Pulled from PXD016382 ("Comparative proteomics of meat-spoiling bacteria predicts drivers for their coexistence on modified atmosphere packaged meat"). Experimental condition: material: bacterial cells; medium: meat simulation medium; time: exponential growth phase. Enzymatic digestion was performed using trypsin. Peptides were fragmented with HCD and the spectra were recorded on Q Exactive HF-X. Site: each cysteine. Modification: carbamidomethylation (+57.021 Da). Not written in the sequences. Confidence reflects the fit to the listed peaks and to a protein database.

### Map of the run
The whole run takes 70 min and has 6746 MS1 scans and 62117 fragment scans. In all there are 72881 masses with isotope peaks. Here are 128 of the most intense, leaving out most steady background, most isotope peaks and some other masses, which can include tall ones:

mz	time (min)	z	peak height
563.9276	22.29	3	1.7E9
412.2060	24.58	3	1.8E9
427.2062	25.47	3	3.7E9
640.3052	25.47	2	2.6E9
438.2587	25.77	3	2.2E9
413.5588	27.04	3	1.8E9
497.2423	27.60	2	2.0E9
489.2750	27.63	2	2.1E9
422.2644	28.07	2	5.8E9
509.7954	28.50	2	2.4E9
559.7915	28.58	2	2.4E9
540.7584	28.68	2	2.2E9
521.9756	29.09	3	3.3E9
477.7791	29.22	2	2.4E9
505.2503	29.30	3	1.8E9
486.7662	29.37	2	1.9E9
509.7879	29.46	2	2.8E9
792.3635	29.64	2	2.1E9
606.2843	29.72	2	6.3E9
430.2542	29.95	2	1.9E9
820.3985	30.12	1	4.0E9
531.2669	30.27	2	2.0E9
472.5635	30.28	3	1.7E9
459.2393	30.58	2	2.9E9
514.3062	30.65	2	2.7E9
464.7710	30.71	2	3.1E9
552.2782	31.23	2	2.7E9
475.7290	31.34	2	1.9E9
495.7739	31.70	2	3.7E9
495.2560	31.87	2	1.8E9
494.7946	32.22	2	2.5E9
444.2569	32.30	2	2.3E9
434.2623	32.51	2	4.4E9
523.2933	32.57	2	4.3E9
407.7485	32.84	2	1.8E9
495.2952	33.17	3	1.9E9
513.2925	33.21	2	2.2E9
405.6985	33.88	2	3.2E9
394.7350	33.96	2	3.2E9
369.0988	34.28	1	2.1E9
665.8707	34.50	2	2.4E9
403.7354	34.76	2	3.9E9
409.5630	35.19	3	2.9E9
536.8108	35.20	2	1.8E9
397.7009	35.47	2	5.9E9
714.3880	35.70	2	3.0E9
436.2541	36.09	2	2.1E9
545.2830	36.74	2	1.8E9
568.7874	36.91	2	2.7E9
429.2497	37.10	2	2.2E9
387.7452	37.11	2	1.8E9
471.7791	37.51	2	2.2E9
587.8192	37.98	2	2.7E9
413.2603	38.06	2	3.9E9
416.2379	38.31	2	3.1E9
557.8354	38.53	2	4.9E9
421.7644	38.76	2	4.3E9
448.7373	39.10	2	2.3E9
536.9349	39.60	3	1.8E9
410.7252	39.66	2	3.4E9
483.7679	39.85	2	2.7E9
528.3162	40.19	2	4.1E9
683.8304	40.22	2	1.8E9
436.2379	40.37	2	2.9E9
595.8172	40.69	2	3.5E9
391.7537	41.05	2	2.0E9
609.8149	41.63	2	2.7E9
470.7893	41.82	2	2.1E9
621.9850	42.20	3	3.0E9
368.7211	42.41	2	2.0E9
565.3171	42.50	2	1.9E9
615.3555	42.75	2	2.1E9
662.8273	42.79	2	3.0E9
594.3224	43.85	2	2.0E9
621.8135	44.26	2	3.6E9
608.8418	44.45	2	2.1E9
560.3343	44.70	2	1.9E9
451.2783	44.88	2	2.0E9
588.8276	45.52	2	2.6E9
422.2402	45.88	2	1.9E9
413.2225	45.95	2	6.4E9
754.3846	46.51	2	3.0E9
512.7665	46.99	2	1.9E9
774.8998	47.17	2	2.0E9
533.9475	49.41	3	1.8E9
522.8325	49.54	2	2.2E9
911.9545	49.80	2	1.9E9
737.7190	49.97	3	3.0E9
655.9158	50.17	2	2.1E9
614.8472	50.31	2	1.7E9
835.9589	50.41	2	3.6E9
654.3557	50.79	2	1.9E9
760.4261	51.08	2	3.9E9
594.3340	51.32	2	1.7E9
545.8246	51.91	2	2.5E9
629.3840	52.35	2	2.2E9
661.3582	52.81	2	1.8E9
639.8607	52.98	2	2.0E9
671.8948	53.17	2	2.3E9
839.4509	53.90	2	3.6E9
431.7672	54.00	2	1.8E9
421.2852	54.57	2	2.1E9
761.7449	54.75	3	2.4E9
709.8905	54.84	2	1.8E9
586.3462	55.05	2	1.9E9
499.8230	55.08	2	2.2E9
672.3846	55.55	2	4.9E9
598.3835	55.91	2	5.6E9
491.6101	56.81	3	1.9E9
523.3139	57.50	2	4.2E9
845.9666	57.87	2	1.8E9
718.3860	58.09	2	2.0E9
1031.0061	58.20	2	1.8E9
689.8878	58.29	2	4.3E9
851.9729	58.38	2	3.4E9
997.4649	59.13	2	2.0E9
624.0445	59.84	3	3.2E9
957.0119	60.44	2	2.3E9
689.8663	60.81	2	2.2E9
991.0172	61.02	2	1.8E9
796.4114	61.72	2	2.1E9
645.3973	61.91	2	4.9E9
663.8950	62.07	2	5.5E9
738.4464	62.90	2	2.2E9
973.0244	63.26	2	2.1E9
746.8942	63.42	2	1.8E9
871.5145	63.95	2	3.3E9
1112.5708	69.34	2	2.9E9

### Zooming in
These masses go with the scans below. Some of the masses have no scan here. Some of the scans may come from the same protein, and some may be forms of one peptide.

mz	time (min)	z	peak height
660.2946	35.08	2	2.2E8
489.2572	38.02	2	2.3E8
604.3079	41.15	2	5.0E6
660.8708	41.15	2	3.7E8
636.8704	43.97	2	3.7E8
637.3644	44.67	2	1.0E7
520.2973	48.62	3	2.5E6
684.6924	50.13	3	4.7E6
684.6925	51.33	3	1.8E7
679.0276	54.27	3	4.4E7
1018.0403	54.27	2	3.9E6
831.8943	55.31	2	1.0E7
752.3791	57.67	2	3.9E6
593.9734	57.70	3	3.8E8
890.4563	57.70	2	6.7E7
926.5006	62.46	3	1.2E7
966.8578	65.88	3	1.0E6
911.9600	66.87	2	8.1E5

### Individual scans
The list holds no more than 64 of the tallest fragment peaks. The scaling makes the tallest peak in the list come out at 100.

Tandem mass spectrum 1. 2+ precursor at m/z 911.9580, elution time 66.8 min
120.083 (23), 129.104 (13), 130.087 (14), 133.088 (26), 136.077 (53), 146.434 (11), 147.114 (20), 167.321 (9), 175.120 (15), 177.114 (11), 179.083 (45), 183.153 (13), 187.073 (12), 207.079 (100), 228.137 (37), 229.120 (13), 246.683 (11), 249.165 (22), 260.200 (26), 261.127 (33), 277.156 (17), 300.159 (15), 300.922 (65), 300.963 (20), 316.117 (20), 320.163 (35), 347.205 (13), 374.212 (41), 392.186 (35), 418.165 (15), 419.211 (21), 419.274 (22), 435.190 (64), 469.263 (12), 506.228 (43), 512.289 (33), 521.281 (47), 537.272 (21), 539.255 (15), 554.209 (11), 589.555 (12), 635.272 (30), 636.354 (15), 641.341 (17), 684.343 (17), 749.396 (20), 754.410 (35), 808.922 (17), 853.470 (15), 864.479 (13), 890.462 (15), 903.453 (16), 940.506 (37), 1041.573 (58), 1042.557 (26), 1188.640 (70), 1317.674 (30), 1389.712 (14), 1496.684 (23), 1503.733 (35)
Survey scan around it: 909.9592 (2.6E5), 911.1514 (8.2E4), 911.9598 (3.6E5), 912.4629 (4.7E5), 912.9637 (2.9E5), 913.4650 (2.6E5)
Fragment matches: 120.083 imm F; 129.104 y1-H2O; 130.087 y1-NH3; 136.077 imm Y; 147.114 y1; 179.083 a1; 187.073 int. DA; 207.079 b1; 229.120 int. LD; 260.200 y2; 300.159 int. LDA; 316.117 int. DAE; 320.163 b2; 435.190 b3; 506.228 b4; 512.289 y4; 521.281 y9++; 635.272 b5; 641.341 y5; 754.410 y6; 808.922 y14++; 853.470 y7; 903.453 parent-NH3++; 940.506 y8; 1041.573 y9; 1188.640 y10; 1317.674 y11; 1503.733 y13
Sequence: (carb)-YLDAEFTSVLEHDLK
Confidence: 90%
Not ruled out: none found

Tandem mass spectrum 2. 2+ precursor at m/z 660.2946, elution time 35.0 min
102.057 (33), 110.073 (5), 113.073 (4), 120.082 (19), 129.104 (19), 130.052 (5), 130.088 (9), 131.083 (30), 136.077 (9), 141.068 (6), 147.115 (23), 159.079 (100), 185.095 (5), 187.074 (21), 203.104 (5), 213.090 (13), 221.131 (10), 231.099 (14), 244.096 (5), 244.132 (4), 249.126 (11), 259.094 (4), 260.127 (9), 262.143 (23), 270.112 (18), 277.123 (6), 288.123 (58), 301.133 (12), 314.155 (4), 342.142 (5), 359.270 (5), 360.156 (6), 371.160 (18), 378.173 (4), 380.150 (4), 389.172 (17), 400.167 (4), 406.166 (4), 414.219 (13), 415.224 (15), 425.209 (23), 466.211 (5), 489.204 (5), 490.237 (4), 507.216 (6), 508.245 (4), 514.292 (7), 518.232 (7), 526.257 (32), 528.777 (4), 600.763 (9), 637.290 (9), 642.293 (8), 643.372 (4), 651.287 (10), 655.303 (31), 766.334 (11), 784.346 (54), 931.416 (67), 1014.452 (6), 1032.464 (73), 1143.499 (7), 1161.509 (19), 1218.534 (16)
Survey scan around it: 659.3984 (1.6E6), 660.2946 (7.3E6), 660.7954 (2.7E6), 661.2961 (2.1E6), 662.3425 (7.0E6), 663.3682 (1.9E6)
Fragment matches: 102.057 imm E; 120.082 imm F; 129.104 y1-H2O; 130.088 y1-NH3; 131.083 a2; 136.077 imm Y; 141.068 b2-H2O; 147.115 y1; 159.079 b2; 187.074 int. GE; 203.104 int. ET-CO; 213.090 int. ET-H2O; 221.131 int. TF-CO; 231.099 int. ET; 244.132 y2-H2O; 249.126 int. TF; 259.094 int. EE; 260.127 a3; 262.143 y2; 270.112 b3-H2O; 277.123 int. FE; 288.123 b3; 371.160 b4-H2O; 378.173 int. ETF; 380.150 int. TYD; 389.172 b4; 406.166 int. FEE; 425.209 y3; 466.211 y7++; 507.216 int. ETFE; 508.245 y4-H2O; 518.232 b5-H2O; 526.257 y4; 600.763 y10-H2O++; 637.290 y5-H2O; 651.287 parent-H2O++; 655.303 y5; 766.334 y6-H2O; 784.346 y6; 931.416 y7; 1014.452 y8-H2O; 1032.464 y8; 1143.499 y9-H2O; 1161.509 y9; 1218.534 y10
Sequence: TGETFEETYDK
Confidence: 99%
Not ruled out: none found

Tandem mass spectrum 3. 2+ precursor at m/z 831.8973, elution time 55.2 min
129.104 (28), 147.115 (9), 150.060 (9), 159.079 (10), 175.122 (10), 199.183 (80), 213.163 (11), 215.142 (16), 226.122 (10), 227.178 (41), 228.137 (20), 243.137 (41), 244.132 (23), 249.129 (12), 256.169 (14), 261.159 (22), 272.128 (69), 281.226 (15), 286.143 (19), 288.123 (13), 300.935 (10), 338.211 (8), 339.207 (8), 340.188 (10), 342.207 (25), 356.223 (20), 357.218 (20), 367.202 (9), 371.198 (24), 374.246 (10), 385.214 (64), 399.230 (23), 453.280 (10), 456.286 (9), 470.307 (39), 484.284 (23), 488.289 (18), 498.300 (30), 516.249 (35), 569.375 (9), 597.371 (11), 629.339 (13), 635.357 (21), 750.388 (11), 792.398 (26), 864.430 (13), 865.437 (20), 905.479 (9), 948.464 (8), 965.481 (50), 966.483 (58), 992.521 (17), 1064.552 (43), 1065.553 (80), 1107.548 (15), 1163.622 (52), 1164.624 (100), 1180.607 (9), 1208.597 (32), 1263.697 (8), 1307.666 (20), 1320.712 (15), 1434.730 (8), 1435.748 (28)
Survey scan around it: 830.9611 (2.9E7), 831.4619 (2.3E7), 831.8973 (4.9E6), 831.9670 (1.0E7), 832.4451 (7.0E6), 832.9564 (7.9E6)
Fragment matches: no ion series assigned
Sequence: no confident match

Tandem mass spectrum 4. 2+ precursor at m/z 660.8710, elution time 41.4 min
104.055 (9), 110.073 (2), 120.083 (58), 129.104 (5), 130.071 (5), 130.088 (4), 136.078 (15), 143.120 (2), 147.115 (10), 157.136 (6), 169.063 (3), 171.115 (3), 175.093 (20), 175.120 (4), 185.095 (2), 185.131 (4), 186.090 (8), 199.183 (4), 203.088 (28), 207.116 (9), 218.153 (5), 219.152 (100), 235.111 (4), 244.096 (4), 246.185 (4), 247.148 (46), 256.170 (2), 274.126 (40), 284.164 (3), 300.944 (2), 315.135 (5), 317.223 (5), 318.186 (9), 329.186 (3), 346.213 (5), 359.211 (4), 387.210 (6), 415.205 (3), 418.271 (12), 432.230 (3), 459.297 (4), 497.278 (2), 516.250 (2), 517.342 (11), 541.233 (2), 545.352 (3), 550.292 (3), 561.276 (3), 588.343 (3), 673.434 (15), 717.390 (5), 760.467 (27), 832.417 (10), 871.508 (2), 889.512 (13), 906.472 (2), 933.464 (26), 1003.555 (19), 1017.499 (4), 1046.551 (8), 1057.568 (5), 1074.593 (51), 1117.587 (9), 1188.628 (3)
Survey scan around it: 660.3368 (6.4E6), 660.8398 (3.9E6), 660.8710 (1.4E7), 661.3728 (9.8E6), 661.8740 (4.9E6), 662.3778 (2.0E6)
Fragment matches: 120.083 imm F; 129.104 y1-H2O; 130.088 y1-NH3; 143.120 int. VA-CO; 147.115 y1; 171.115 int. VA; 186.090 int. AN; 219.152 a2; 244.096 int. NE; 246.185 y2; 247.148 b2; 256.170 int. GVV; 315.135 int. ANE; 317.223 y3; 318.186 b3; 415.205 b4-NH3; 418.271 y4; 432.230 b4; 517.342 y5; 561.276 b5; 673.434 y7; 760.467 y8; 871.508 y9-H2O; 889.512 y9; 1003.555 y10; 1057.568 y11-NH3; 1074.593 y11
Sequence: FVANESGVVTAVK
Confidence: 99%
Not ruled out: none found
Another precursor seems to contribute: MAALTDEELQAK [z=2] - 203.088 b2; 218.153 y2; 274.126 b3; 346.213 y3; 387.210 b4; 459.297 y4; 588.343 y5; 717.390 y6; 832.417 y7; 933.464 y8; 1046.551 y9; 1117.587 y10; 1188.628 y11

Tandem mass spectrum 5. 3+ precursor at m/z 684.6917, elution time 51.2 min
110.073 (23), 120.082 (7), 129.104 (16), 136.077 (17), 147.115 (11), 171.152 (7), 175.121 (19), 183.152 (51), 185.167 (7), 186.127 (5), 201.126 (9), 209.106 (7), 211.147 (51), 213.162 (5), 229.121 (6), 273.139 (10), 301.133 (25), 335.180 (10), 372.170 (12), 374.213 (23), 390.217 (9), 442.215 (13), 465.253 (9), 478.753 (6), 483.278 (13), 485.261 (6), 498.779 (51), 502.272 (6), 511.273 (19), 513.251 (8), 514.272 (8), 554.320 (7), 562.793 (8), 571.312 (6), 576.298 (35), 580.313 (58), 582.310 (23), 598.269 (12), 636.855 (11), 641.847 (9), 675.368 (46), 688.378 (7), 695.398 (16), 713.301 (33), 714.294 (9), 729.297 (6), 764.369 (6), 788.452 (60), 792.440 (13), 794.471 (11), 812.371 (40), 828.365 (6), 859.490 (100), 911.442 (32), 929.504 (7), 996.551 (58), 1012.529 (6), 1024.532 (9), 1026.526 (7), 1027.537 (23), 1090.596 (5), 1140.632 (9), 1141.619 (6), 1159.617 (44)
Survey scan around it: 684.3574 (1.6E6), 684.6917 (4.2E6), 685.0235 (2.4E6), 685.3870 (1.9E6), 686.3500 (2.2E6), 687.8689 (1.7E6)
Fragment matches: 136.077 imm Y; 175.121 y1; 186.127 b2; 478.753 b9++; 514.272 b10++; 598.269 y4; 688.378 b6; 713.301 y5; 812.371 y6; 911.442 y7; 1024.532 y8; 1027.537 b10; 1140.632 b11
Sequence: GKIEM(ox)LPNGAIVVDEYMR picked at isotope +1
Confidence: 99%
Not ruled out: none found

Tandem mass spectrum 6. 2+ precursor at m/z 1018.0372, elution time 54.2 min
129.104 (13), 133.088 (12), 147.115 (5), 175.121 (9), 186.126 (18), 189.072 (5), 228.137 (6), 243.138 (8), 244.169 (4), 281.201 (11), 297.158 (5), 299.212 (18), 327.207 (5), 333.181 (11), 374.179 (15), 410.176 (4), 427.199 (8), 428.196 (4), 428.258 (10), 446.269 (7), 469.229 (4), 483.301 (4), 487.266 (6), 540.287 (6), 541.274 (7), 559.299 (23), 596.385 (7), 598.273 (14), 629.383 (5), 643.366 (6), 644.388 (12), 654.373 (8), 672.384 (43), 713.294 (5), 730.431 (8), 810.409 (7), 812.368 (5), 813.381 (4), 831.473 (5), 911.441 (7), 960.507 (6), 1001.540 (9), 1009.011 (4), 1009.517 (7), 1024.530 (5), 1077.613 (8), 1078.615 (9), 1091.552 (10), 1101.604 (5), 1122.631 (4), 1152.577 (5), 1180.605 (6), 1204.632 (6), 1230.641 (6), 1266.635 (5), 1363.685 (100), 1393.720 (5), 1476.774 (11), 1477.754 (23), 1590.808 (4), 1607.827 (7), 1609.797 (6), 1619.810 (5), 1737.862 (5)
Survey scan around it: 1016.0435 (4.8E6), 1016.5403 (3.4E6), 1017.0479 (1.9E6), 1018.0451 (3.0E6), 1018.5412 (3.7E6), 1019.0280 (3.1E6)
Fragment matches: 175.121 y1; 186.126 b2; 243.138 int. IE; 281.201 b3-H2O; 299.212 b3; 374.179 int. IEM; 428.258 b4; 469.229 y3; 487.266 int. IEML; 559.299 b5; 598.273 y4; 644.388 a6; 654.373 b6-H2O; 672.384 b6; 812.368 y6; 911.441 y7; 1009.517 parent-NH3++; 1024.530 y8; 1152.577 y10; 1266.635 y11; 1363.685 y12; 1476.774 y13; 1607.827 y14
Sequence: GKIEMLPNGAIVVDEYMR
Confidence: 99%
Not ruled out: none found
Another precursor seems to contribute: TANGTIGSEIMEANTVIGEK [z=2] - 147.115 y1; 333.181 y3; 446.269 y4; 831.473 y8; 960.507 y9; 1091.552 y10; 1204.632 y11

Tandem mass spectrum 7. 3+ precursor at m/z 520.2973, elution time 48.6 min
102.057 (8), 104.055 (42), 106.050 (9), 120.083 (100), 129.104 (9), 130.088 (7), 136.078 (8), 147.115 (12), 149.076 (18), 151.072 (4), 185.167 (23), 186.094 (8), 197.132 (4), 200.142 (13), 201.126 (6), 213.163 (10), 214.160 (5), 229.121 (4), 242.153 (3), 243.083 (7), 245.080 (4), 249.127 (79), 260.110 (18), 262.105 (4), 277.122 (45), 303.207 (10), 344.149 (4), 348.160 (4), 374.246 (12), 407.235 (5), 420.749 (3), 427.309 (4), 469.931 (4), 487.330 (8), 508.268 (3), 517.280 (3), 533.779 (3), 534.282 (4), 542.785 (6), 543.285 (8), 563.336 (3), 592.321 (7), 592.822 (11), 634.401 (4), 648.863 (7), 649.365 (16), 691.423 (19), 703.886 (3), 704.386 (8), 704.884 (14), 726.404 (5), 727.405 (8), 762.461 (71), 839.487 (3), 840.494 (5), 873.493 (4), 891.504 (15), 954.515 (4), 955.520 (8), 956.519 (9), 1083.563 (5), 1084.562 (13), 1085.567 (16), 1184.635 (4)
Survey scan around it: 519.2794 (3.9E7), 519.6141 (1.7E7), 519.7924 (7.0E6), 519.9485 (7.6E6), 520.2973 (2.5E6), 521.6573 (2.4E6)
Fragment matches: no ion series assigned
Sequence: not identified

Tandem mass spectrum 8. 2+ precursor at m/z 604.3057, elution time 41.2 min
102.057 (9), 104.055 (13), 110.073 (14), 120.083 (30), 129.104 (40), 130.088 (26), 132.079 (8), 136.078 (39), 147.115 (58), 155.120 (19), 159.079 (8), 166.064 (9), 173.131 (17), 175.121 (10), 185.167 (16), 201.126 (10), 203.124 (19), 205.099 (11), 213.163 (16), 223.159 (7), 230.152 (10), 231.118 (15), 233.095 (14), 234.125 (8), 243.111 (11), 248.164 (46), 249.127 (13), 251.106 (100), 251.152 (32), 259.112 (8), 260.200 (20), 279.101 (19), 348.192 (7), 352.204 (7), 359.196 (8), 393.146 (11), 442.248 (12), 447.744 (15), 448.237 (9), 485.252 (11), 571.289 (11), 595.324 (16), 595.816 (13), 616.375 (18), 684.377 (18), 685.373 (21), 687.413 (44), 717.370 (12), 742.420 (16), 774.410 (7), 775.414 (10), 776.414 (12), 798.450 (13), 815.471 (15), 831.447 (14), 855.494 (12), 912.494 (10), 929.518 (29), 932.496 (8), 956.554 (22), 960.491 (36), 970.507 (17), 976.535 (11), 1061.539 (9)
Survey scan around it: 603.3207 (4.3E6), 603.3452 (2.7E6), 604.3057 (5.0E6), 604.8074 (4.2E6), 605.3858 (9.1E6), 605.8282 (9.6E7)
Fragment matches: 102.057 imm E; 129.104 y1-H2O; 130.088 y1-NH3; 136.078 imm Y; 147.115 y1; 251.106 a2; 260.200 y2; 279.101 b2; 393.146 b3; 616.375 y5; 687.413 y6; 798.450 y7-NH3; 815.471 y7; 912.494 y8-NH3; 929.518 y8
Sequence: N(deam)YNQANEIIK
Confidence: 98%
Not ruled out: none found

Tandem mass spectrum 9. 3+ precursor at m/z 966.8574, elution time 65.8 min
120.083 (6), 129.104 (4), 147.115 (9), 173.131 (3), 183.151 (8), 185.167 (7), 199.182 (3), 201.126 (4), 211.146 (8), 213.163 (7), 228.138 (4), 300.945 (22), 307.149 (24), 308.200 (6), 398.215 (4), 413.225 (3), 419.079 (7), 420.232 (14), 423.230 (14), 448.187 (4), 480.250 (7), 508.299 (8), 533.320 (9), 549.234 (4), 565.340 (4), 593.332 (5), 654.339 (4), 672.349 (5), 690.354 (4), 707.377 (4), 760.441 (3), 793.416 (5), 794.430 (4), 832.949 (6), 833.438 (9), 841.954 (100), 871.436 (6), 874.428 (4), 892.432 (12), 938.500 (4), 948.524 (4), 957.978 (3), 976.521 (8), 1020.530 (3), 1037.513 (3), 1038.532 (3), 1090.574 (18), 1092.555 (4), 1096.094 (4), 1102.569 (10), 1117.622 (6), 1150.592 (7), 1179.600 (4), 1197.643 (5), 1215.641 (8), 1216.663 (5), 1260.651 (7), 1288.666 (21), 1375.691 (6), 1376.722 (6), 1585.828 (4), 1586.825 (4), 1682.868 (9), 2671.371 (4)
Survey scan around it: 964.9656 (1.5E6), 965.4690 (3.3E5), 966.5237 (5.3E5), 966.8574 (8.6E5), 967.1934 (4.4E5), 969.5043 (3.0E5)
Fragment matches: 129.104 y1-H2O; 147.115 y1; 183.151 int. PI-CO; 185.167 a2; 211.146 int. PI; 213.163 b2; 228.138 int. IN; 307.149 y2; 308.200 int. IPP; 420.232 y3; 423.230 int. PPID; 448.187 int. TGSW(ox); 480.250 y8-NH3++; 533.320 y4; 593.332 y10-H2O++; 672.349 b7-H2O; 690.354 b7; 760.441 y6; 793.416 y14++; 832.949 y15-H2O++; 833.438 y15-NH3++; 841.954 y15++; 874.428 b8-H2O; 892.432 b8; 976.521 y8; 1090.574 y9; 1096.094 y19-NH3++; 1102.569 b10; 1197.643 b11-H2O; 1215.641 b11; 1260.651 y11; 1375.691 y12; 1585.828 y14; 1586.825 y14 iso1; 1682.868 y15
Sequence: LVMTTGSW(ox)PIIPPIDGINSENILLCK picked at isotope +1
Confidence: 98%
Not ruled out: none found

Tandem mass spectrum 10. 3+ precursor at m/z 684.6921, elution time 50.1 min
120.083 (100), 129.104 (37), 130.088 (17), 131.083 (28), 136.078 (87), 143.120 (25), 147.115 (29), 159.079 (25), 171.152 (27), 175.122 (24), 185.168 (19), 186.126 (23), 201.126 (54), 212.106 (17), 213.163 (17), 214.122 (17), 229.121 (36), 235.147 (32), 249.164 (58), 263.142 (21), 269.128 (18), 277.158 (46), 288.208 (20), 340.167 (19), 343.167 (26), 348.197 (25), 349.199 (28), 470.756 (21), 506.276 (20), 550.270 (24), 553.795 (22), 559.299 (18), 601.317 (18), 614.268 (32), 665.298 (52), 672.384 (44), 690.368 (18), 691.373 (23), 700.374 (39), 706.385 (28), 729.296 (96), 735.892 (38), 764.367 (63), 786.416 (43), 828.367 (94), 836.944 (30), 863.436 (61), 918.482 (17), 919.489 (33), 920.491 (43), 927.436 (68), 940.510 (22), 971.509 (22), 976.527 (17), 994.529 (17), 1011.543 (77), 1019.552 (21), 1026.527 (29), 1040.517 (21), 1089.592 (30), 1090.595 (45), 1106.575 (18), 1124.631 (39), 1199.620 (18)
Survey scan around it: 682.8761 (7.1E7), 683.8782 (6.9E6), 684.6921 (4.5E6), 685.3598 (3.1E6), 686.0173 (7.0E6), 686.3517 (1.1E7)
Fragment matches: 136.078 imm Y; 175.122 y1; 186.126 b2; 269.128 int. PNG; 340.167 int. PNGA; 470.756 b9++; 506.276 b10++; 550.270 y4-CH4SO; 559.299 b5; 614.268 y4; 665.298 y5-CH4SO; 672.384 b6; 729.296 y5; 764.367 y6-CH4SO; 828.367 y6; 863.436 y7-CH4SO; 927.436 y7; 940.510 b9; 976.527 y8-CH4SO; 1011.543 b10; 1040.517 y8; 1124.631 b11
Sequence: GKIEMLPNGAIVVDEYM(ox)R picked at isotope +1
Confidence: 99%
Not ruled out: none found

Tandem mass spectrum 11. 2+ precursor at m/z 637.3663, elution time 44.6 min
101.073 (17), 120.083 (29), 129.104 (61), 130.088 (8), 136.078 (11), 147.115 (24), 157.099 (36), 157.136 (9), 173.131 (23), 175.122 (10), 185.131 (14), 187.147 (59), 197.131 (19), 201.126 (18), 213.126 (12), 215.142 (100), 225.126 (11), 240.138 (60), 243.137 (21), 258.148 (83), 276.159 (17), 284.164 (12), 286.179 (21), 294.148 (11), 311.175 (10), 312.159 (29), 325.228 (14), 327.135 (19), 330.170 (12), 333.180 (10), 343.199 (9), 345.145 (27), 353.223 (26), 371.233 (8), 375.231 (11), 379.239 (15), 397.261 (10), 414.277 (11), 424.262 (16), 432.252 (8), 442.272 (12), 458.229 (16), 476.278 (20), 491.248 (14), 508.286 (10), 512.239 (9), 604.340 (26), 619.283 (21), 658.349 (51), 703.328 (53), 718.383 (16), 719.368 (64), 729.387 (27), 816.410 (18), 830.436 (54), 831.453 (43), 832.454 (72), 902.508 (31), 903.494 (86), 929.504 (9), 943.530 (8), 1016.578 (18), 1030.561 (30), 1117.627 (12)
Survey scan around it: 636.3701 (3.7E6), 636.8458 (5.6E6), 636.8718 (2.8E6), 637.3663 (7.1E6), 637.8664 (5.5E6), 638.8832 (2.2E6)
Fragment matches: 101.073 imm Q; 129.104 a2; 130.088 y1-NH3; 147.115 y1; 157.099 b2; 157.136 int. LA-CO; 173.131 int. VT-CO; 185.131 int. LA; 187.147 int. TL-CO; 197.131 int. TL-H2O; 201.126 int. VT; 215.142 int. TL; 240.138 b3-H2O; 258.148 b3; 276.159 y2; 286.179 int. TLA; 312.159 int. TVE-H2O; 327.135 int. N(deam)QT-H2O; 330.170 int. TVE; 345.145 int. N(deam)QT; 353.223 b4-H2O; 371.233 b4; 375.231 y3; 414.277 a5; 424.262 b5-H2O; 442.272 b5; 458.229 int. LN(deam)QT; 476.278 y4; 604.340 y5; 719.368 y6; 832.454 y7; 903.494 y8; 1016.578 y9; 1117.627 y10
Sequence: GVTLALN(deam)QTVEK
Confidence: 98%
Not ruled out: none found

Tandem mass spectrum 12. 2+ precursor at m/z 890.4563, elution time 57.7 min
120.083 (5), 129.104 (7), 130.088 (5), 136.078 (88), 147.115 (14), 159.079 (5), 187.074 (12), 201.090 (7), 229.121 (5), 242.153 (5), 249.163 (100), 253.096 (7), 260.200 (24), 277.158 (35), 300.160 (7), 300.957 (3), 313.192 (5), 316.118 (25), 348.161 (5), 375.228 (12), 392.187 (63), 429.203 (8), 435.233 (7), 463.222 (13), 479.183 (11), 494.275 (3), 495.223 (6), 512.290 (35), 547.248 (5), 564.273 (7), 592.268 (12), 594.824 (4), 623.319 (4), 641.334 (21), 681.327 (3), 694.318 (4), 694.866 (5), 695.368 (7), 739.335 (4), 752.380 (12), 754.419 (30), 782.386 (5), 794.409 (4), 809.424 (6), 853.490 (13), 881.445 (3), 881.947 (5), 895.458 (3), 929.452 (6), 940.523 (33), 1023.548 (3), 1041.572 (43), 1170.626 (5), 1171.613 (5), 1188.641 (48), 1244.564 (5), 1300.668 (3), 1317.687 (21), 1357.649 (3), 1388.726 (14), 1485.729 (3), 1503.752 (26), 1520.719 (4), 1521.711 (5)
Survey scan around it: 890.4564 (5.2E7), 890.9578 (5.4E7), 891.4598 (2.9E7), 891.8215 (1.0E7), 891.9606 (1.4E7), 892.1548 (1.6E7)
Relative to scan 1, this peptide measures about 43.00 Da lighter. Shared peaks include that scan's y4, y5, y6, y8, y9, y10, y11 and y13. Moved by the same mass: that scan's b2 to 277.158, b3 to 392.187, b4 to 463.222, b5 to 592.268.
Fragment matches: 120.083 imm F; 129.104 y1-H2O; 130.088 y1-NH3; 136.078 imm Y; 147.115 y1; 159.079 int. DA-CO; 187.074 int. DA; 201.090 int. AE; 229.121 int. LD; 249.163 a2; 253.096 int. HD; 260.200 y2; 277.158 b2; 300.160 int. LDA; 316.118 int. DAE; 348.161 int. AEF; 375.228 y3; 392.187 b3; 429.203 int. LDAE; 435.233 a4; 463.222 b4; 494.275 y4-H2O; 495.223 int. LEHD; 512.290 y4; 564.273 a5; 592.268 b5; 594.824 y10++; 623.319 y5-H2O; 641.334 y5; 694.866 y12++; 695.368 y12++ iso1; 739.335 b6; 752.380 y13++; 754.419 y6; 853.490 y7; 881.445 parent-H2O++; 881.947 parent-NH3++; 940.523 y8; 1041.572 y9; 1170.626 y10-H2O; 1171.613 y10-NH3; 1188.641 y10; 1300.668 y11-NH3; 1317.687 y11; 1388.726 y12; 1485.729 y13-H2O; 1503.752 y13; 1520.719 b13; 1521.711 b13 iso1
Sequence: YLDAEFTSVLEHDLK
Confidence: 99%
Not ruled out: none found

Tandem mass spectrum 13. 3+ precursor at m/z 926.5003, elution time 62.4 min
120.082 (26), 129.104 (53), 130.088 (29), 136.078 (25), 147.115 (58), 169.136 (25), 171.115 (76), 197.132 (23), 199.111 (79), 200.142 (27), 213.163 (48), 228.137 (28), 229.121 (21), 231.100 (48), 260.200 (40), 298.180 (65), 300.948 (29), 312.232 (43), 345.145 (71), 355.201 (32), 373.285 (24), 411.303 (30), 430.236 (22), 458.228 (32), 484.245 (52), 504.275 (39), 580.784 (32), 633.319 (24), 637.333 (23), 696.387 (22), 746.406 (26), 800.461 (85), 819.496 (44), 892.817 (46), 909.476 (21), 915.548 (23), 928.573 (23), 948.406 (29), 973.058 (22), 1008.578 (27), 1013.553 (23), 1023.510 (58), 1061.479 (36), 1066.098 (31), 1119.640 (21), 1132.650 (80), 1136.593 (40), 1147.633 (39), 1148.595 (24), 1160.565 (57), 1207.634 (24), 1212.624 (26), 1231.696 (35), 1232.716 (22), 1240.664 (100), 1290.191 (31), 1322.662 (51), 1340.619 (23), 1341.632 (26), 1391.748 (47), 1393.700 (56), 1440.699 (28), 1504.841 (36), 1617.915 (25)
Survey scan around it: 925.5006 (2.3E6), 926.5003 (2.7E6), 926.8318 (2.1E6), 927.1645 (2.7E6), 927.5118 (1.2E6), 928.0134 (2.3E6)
Fragment matches: 120.082 imm F; 129.104 y1-H2O; 130.088 y1-NH3; 136.078 imm Y; 147.115 y1; 169.136 int. PV-CO; 171.115 a2; 197.132 int. PV; 199.111 b2; 213.163 int. LV; 229.121 int. DL; 260.200 y2; 298.180 b3; 355.201 b4; 373.285 y3; 484.245 b5; 696.387 y12++; 800.461 y7; 892.817 y24+++; 915.548 y16++; 948.406 b9; 973.058 y17++; 1008.578 y18++; 1061.479 b10; 1066.098 y19++; 1132.650 y10; 1136.593 b21-H2O++; 1147.633 y20++; 1160.565 b11; 1240.664 y22++; 1290.191 y23++; 1391.748 y12; 1504.841 y13; 1617.915 y14
Sequence: TPVGEYDADLVILCVGFKPNTDLLK
Confidence: 99%
Not ruled out: none found

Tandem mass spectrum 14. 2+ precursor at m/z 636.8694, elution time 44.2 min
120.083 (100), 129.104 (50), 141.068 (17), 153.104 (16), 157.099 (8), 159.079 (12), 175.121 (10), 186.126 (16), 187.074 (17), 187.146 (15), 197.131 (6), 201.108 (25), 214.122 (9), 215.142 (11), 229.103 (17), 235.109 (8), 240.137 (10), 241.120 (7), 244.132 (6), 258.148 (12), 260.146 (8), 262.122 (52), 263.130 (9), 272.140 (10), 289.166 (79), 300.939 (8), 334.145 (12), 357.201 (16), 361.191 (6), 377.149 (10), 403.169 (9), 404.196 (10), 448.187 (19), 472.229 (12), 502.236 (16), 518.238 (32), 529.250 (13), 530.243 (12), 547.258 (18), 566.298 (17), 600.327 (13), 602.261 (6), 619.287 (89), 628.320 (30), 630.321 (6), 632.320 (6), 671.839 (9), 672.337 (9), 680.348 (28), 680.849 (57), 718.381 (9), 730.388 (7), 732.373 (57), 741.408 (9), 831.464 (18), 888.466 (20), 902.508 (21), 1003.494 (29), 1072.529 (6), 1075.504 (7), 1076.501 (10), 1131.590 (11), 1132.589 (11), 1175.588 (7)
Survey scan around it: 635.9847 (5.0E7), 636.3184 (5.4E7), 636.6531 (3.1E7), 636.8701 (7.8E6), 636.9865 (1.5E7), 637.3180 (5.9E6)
Compared with scan 11, this peptide measures about 0.99 Da lighter. Shared peaks include that scan's b2 and b3. Shifted by that mass: that scan's y6 to 718.381, y7 to 831.464, y8 to 902.508.
Fragment matches: 129.104 a2; 157.099 b2; 240.137 b3-H2O; 258.148 b3; 718.381 y6; 831.464 y7; 902.508 y8
Sequence: GVTLALNQTVEK
Confidence: 90%
Not ruled out: none found
Another precursor seems to contribute: ADFNVPMKDGVITNDNR [z=3] - 175.121 y1; 187.074 b2; 289.166 y2; 334.145 b3; 404.196 y3; 448.187 b4; 518.238 y4; 547.258 b5; 619.287 y5; 732.373 y6; 888.466 y8; 1003.494 y9; 1075.504 b10; 1131.590 y10

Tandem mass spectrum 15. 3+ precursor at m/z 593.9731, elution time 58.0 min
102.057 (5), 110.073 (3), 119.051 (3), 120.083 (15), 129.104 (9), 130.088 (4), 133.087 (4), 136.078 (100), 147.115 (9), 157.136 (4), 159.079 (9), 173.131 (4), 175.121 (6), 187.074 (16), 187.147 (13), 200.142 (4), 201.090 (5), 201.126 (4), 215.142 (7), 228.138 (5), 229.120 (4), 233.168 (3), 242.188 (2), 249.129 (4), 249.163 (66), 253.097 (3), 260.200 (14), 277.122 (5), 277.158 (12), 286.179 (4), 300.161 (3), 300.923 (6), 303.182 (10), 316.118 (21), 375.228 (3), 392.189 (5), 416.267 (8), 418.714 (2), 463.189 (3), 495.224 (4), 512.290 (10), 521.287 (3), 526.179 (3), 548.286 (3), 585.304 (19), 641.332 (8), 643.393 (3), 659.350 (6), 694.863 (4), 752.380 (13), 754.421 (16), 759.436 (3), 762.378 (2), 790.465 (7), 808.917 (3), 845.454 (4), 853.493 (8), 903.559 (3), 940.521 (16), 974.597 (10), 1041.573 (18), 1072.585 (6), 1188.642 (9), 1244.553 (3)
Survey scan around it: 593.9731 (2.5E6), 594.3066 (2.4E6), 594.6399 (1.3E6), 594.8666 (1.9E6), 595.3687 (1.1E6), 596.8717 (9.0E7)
Same neutral mass as scan 12, at another charge and at about the same time. Recurring here: that scan's y5, y6, y7, y8, y9, y10, y12++ and y13++.
Fragment matches: 102.057 imm E; 110.073 imm H; 120.083 imm F; 129.104 y1-H2O; 130.088 y1-NH3; 136.078 imm Y; 147.115 y1; 159.079 int. DA-CO; 187.074 int. DA; 201.090 int. AE; 201.126 int. LD-CO; 229.120 int. LD; 242.188 y2-H2O; 249.129 int. FT; 249.163 a2; 253.097 int. HD; 260.200 y2; 277.122 int. EF; 277.158 b2; 300.161 int. LDA; 316.118 int. DAE; 375.228 y3; 392.189 b3; 463.189 int. DAEF; 495.224 int. LEHD; 512.290 y4; 521.287 y9++; 641.332 y5; 659.350 y11++; 694.863 y12++; 752.380 y13++; 754.421 y6; 808.917 y14++; 853.493 y7; 940.521 y8; 1041.573 y9; 1188.642 y10
Sequence: YLDAEFTSVLEHDLK
Confidence: 99%
Not ruled out: none found
Another precursor seems to contribute: TIALFINQIR [z=2] - 175.121 y1; 215.142 b2; 286.179 b3; 416.267 y3; 643.393 y5; 790.465 y6; 903.559 y7; 974.597 y8

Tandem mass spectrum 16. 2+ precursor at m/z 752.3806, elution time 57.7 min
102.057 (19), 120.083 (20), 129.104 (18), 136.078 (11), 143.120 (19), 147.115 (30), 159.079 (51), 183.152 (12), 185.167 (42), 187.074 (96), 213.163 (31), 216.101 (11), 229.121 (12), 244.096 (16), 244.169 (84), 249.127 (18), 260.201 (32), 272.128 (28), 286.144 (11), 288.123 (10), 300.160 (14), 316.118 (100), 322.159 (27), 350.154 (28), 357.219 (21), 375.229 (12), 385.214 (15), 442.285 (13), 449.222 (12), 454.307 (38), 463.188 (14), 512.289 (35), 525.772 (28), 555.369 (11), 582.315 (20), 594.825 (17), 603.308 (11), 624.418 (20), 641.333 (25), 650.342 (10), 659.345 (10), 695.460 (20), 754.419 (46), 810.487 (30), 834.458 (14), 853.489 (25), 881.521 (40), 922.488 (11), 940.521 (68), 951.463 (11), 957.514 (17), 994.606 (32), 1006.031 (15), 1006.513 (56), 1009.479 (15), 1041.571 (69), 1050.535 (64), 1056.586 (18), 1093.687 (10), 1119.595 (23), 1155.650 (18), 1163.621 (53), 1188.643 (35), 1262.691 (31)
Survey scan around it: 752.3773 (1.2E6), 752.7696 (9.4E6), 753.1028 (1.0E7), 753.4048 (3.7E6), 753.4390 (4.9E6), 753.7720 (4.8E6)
Relative to scan 15, this peptide measures about 276.15 Da lighter. The two peak together, so the shorter may have broken off the longer in the ion source. Shared peaks include scan 15's y4, y5, y6, y7, y8, y9, y10 and y11++.
Fragment matches: 102.057 imm E; 120.083 imm F; 129.104 y1-H2O; 147.115 y1; 159.079 a2; 185.167 int. VL-CO; 187.074 b2; 213.163 int. VL; 229.121 int. DL; 249.127 int. FT; 260.201 y2; 288.123 a3; 316.118 b3; 357.219 y3-H2O; 375.229 y3; 463.188 b4; 512.289 y4; 594.825 y10++; 641.333 y5; 650.342 y11-H2O++; 659.345 y11++; 754.419 y6; 853.489 y7; 940.521 y8; 1041.571 y9; 1188.643 y10
Sequence: DAEFTSVLEHDLK
Confidence: 99%
Not ruled out: none found

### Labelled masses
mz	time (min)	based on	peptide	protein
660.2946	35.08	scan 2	TGETFEETYDK	NADH oxidase (A0A7Z8G4T1)
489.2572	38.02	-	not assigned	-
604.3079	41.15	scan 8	N(deam)YNQANEIIK	NADH oxidase (A0A7Z8G4T1)
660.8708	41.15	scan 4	FVANESGVVTAVK	NADH oxidase (A0A7Z8G4T1)
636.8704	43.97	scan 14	GVTLALNQTVEK	NADH oxidase (A0A7Z8G4T1)
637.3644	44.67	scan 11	GVTLALN(deam)QTVEK	NADH oxidase (A0A7Z8G4T1)
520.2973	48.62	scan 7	not assigned	-
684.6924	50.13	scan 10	GKIEMLPNGAIVVDEYM(ox)R picked at isotope +1	NADH oxidase (A0A7Z8G4T1)
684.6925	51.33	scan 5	GKIEM(ox)LPNGAIVVDEYMR picked at isotope +1	NADH oxidase (A0A7Z8G4T1)
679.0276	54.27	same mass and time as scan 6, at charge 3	GKIEMLPNGAIVVDEYMR	NADH oxidase (A0A7Z8G4T1)
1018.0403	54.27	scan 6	GKIEMLPNGAIVVDEYMR	NADH oxidase (A0A7Z8G4T1)
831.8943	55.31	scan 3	not assigned	-
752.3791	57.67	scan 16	DAEFTSVLEHDLK	NADH oxidase (A0A7Z8G4T1)
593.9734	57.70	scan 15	YLDAEFTSVLEHDLK	NADH oxidase (A0A7Z8G4T1)
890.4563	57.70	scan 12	YLDAEFTSVLEHDLK	NADH oxidase (A0A7Z8G4T1)
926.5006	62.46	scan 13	TPVGEYDADLVILCVGFKPNTDLLK	NADH oxidase (A0A7Z8G4T1)
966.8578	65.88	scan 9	LVMTTGSW(ox)PIIPPIDGINSENILLCK picked at isotope +1	NADH oxidase (A0A7Z8G4T1)
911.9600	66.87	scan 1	(carb)-YLDAEFTSVLEHDLK	NADH oxidase (A0A7Z8G4T1)

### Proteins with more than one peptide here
- Scans 1, 2, 4, 5, 6, 8, 9, 10, 11, 12, 13, 14, 15 and 16: 9 peptides of NADH oxidase (CKN69_08080, A0A7Z8G4T1). These scans cover residues 96-142, 186-200 and 203-270 of its 451 residues.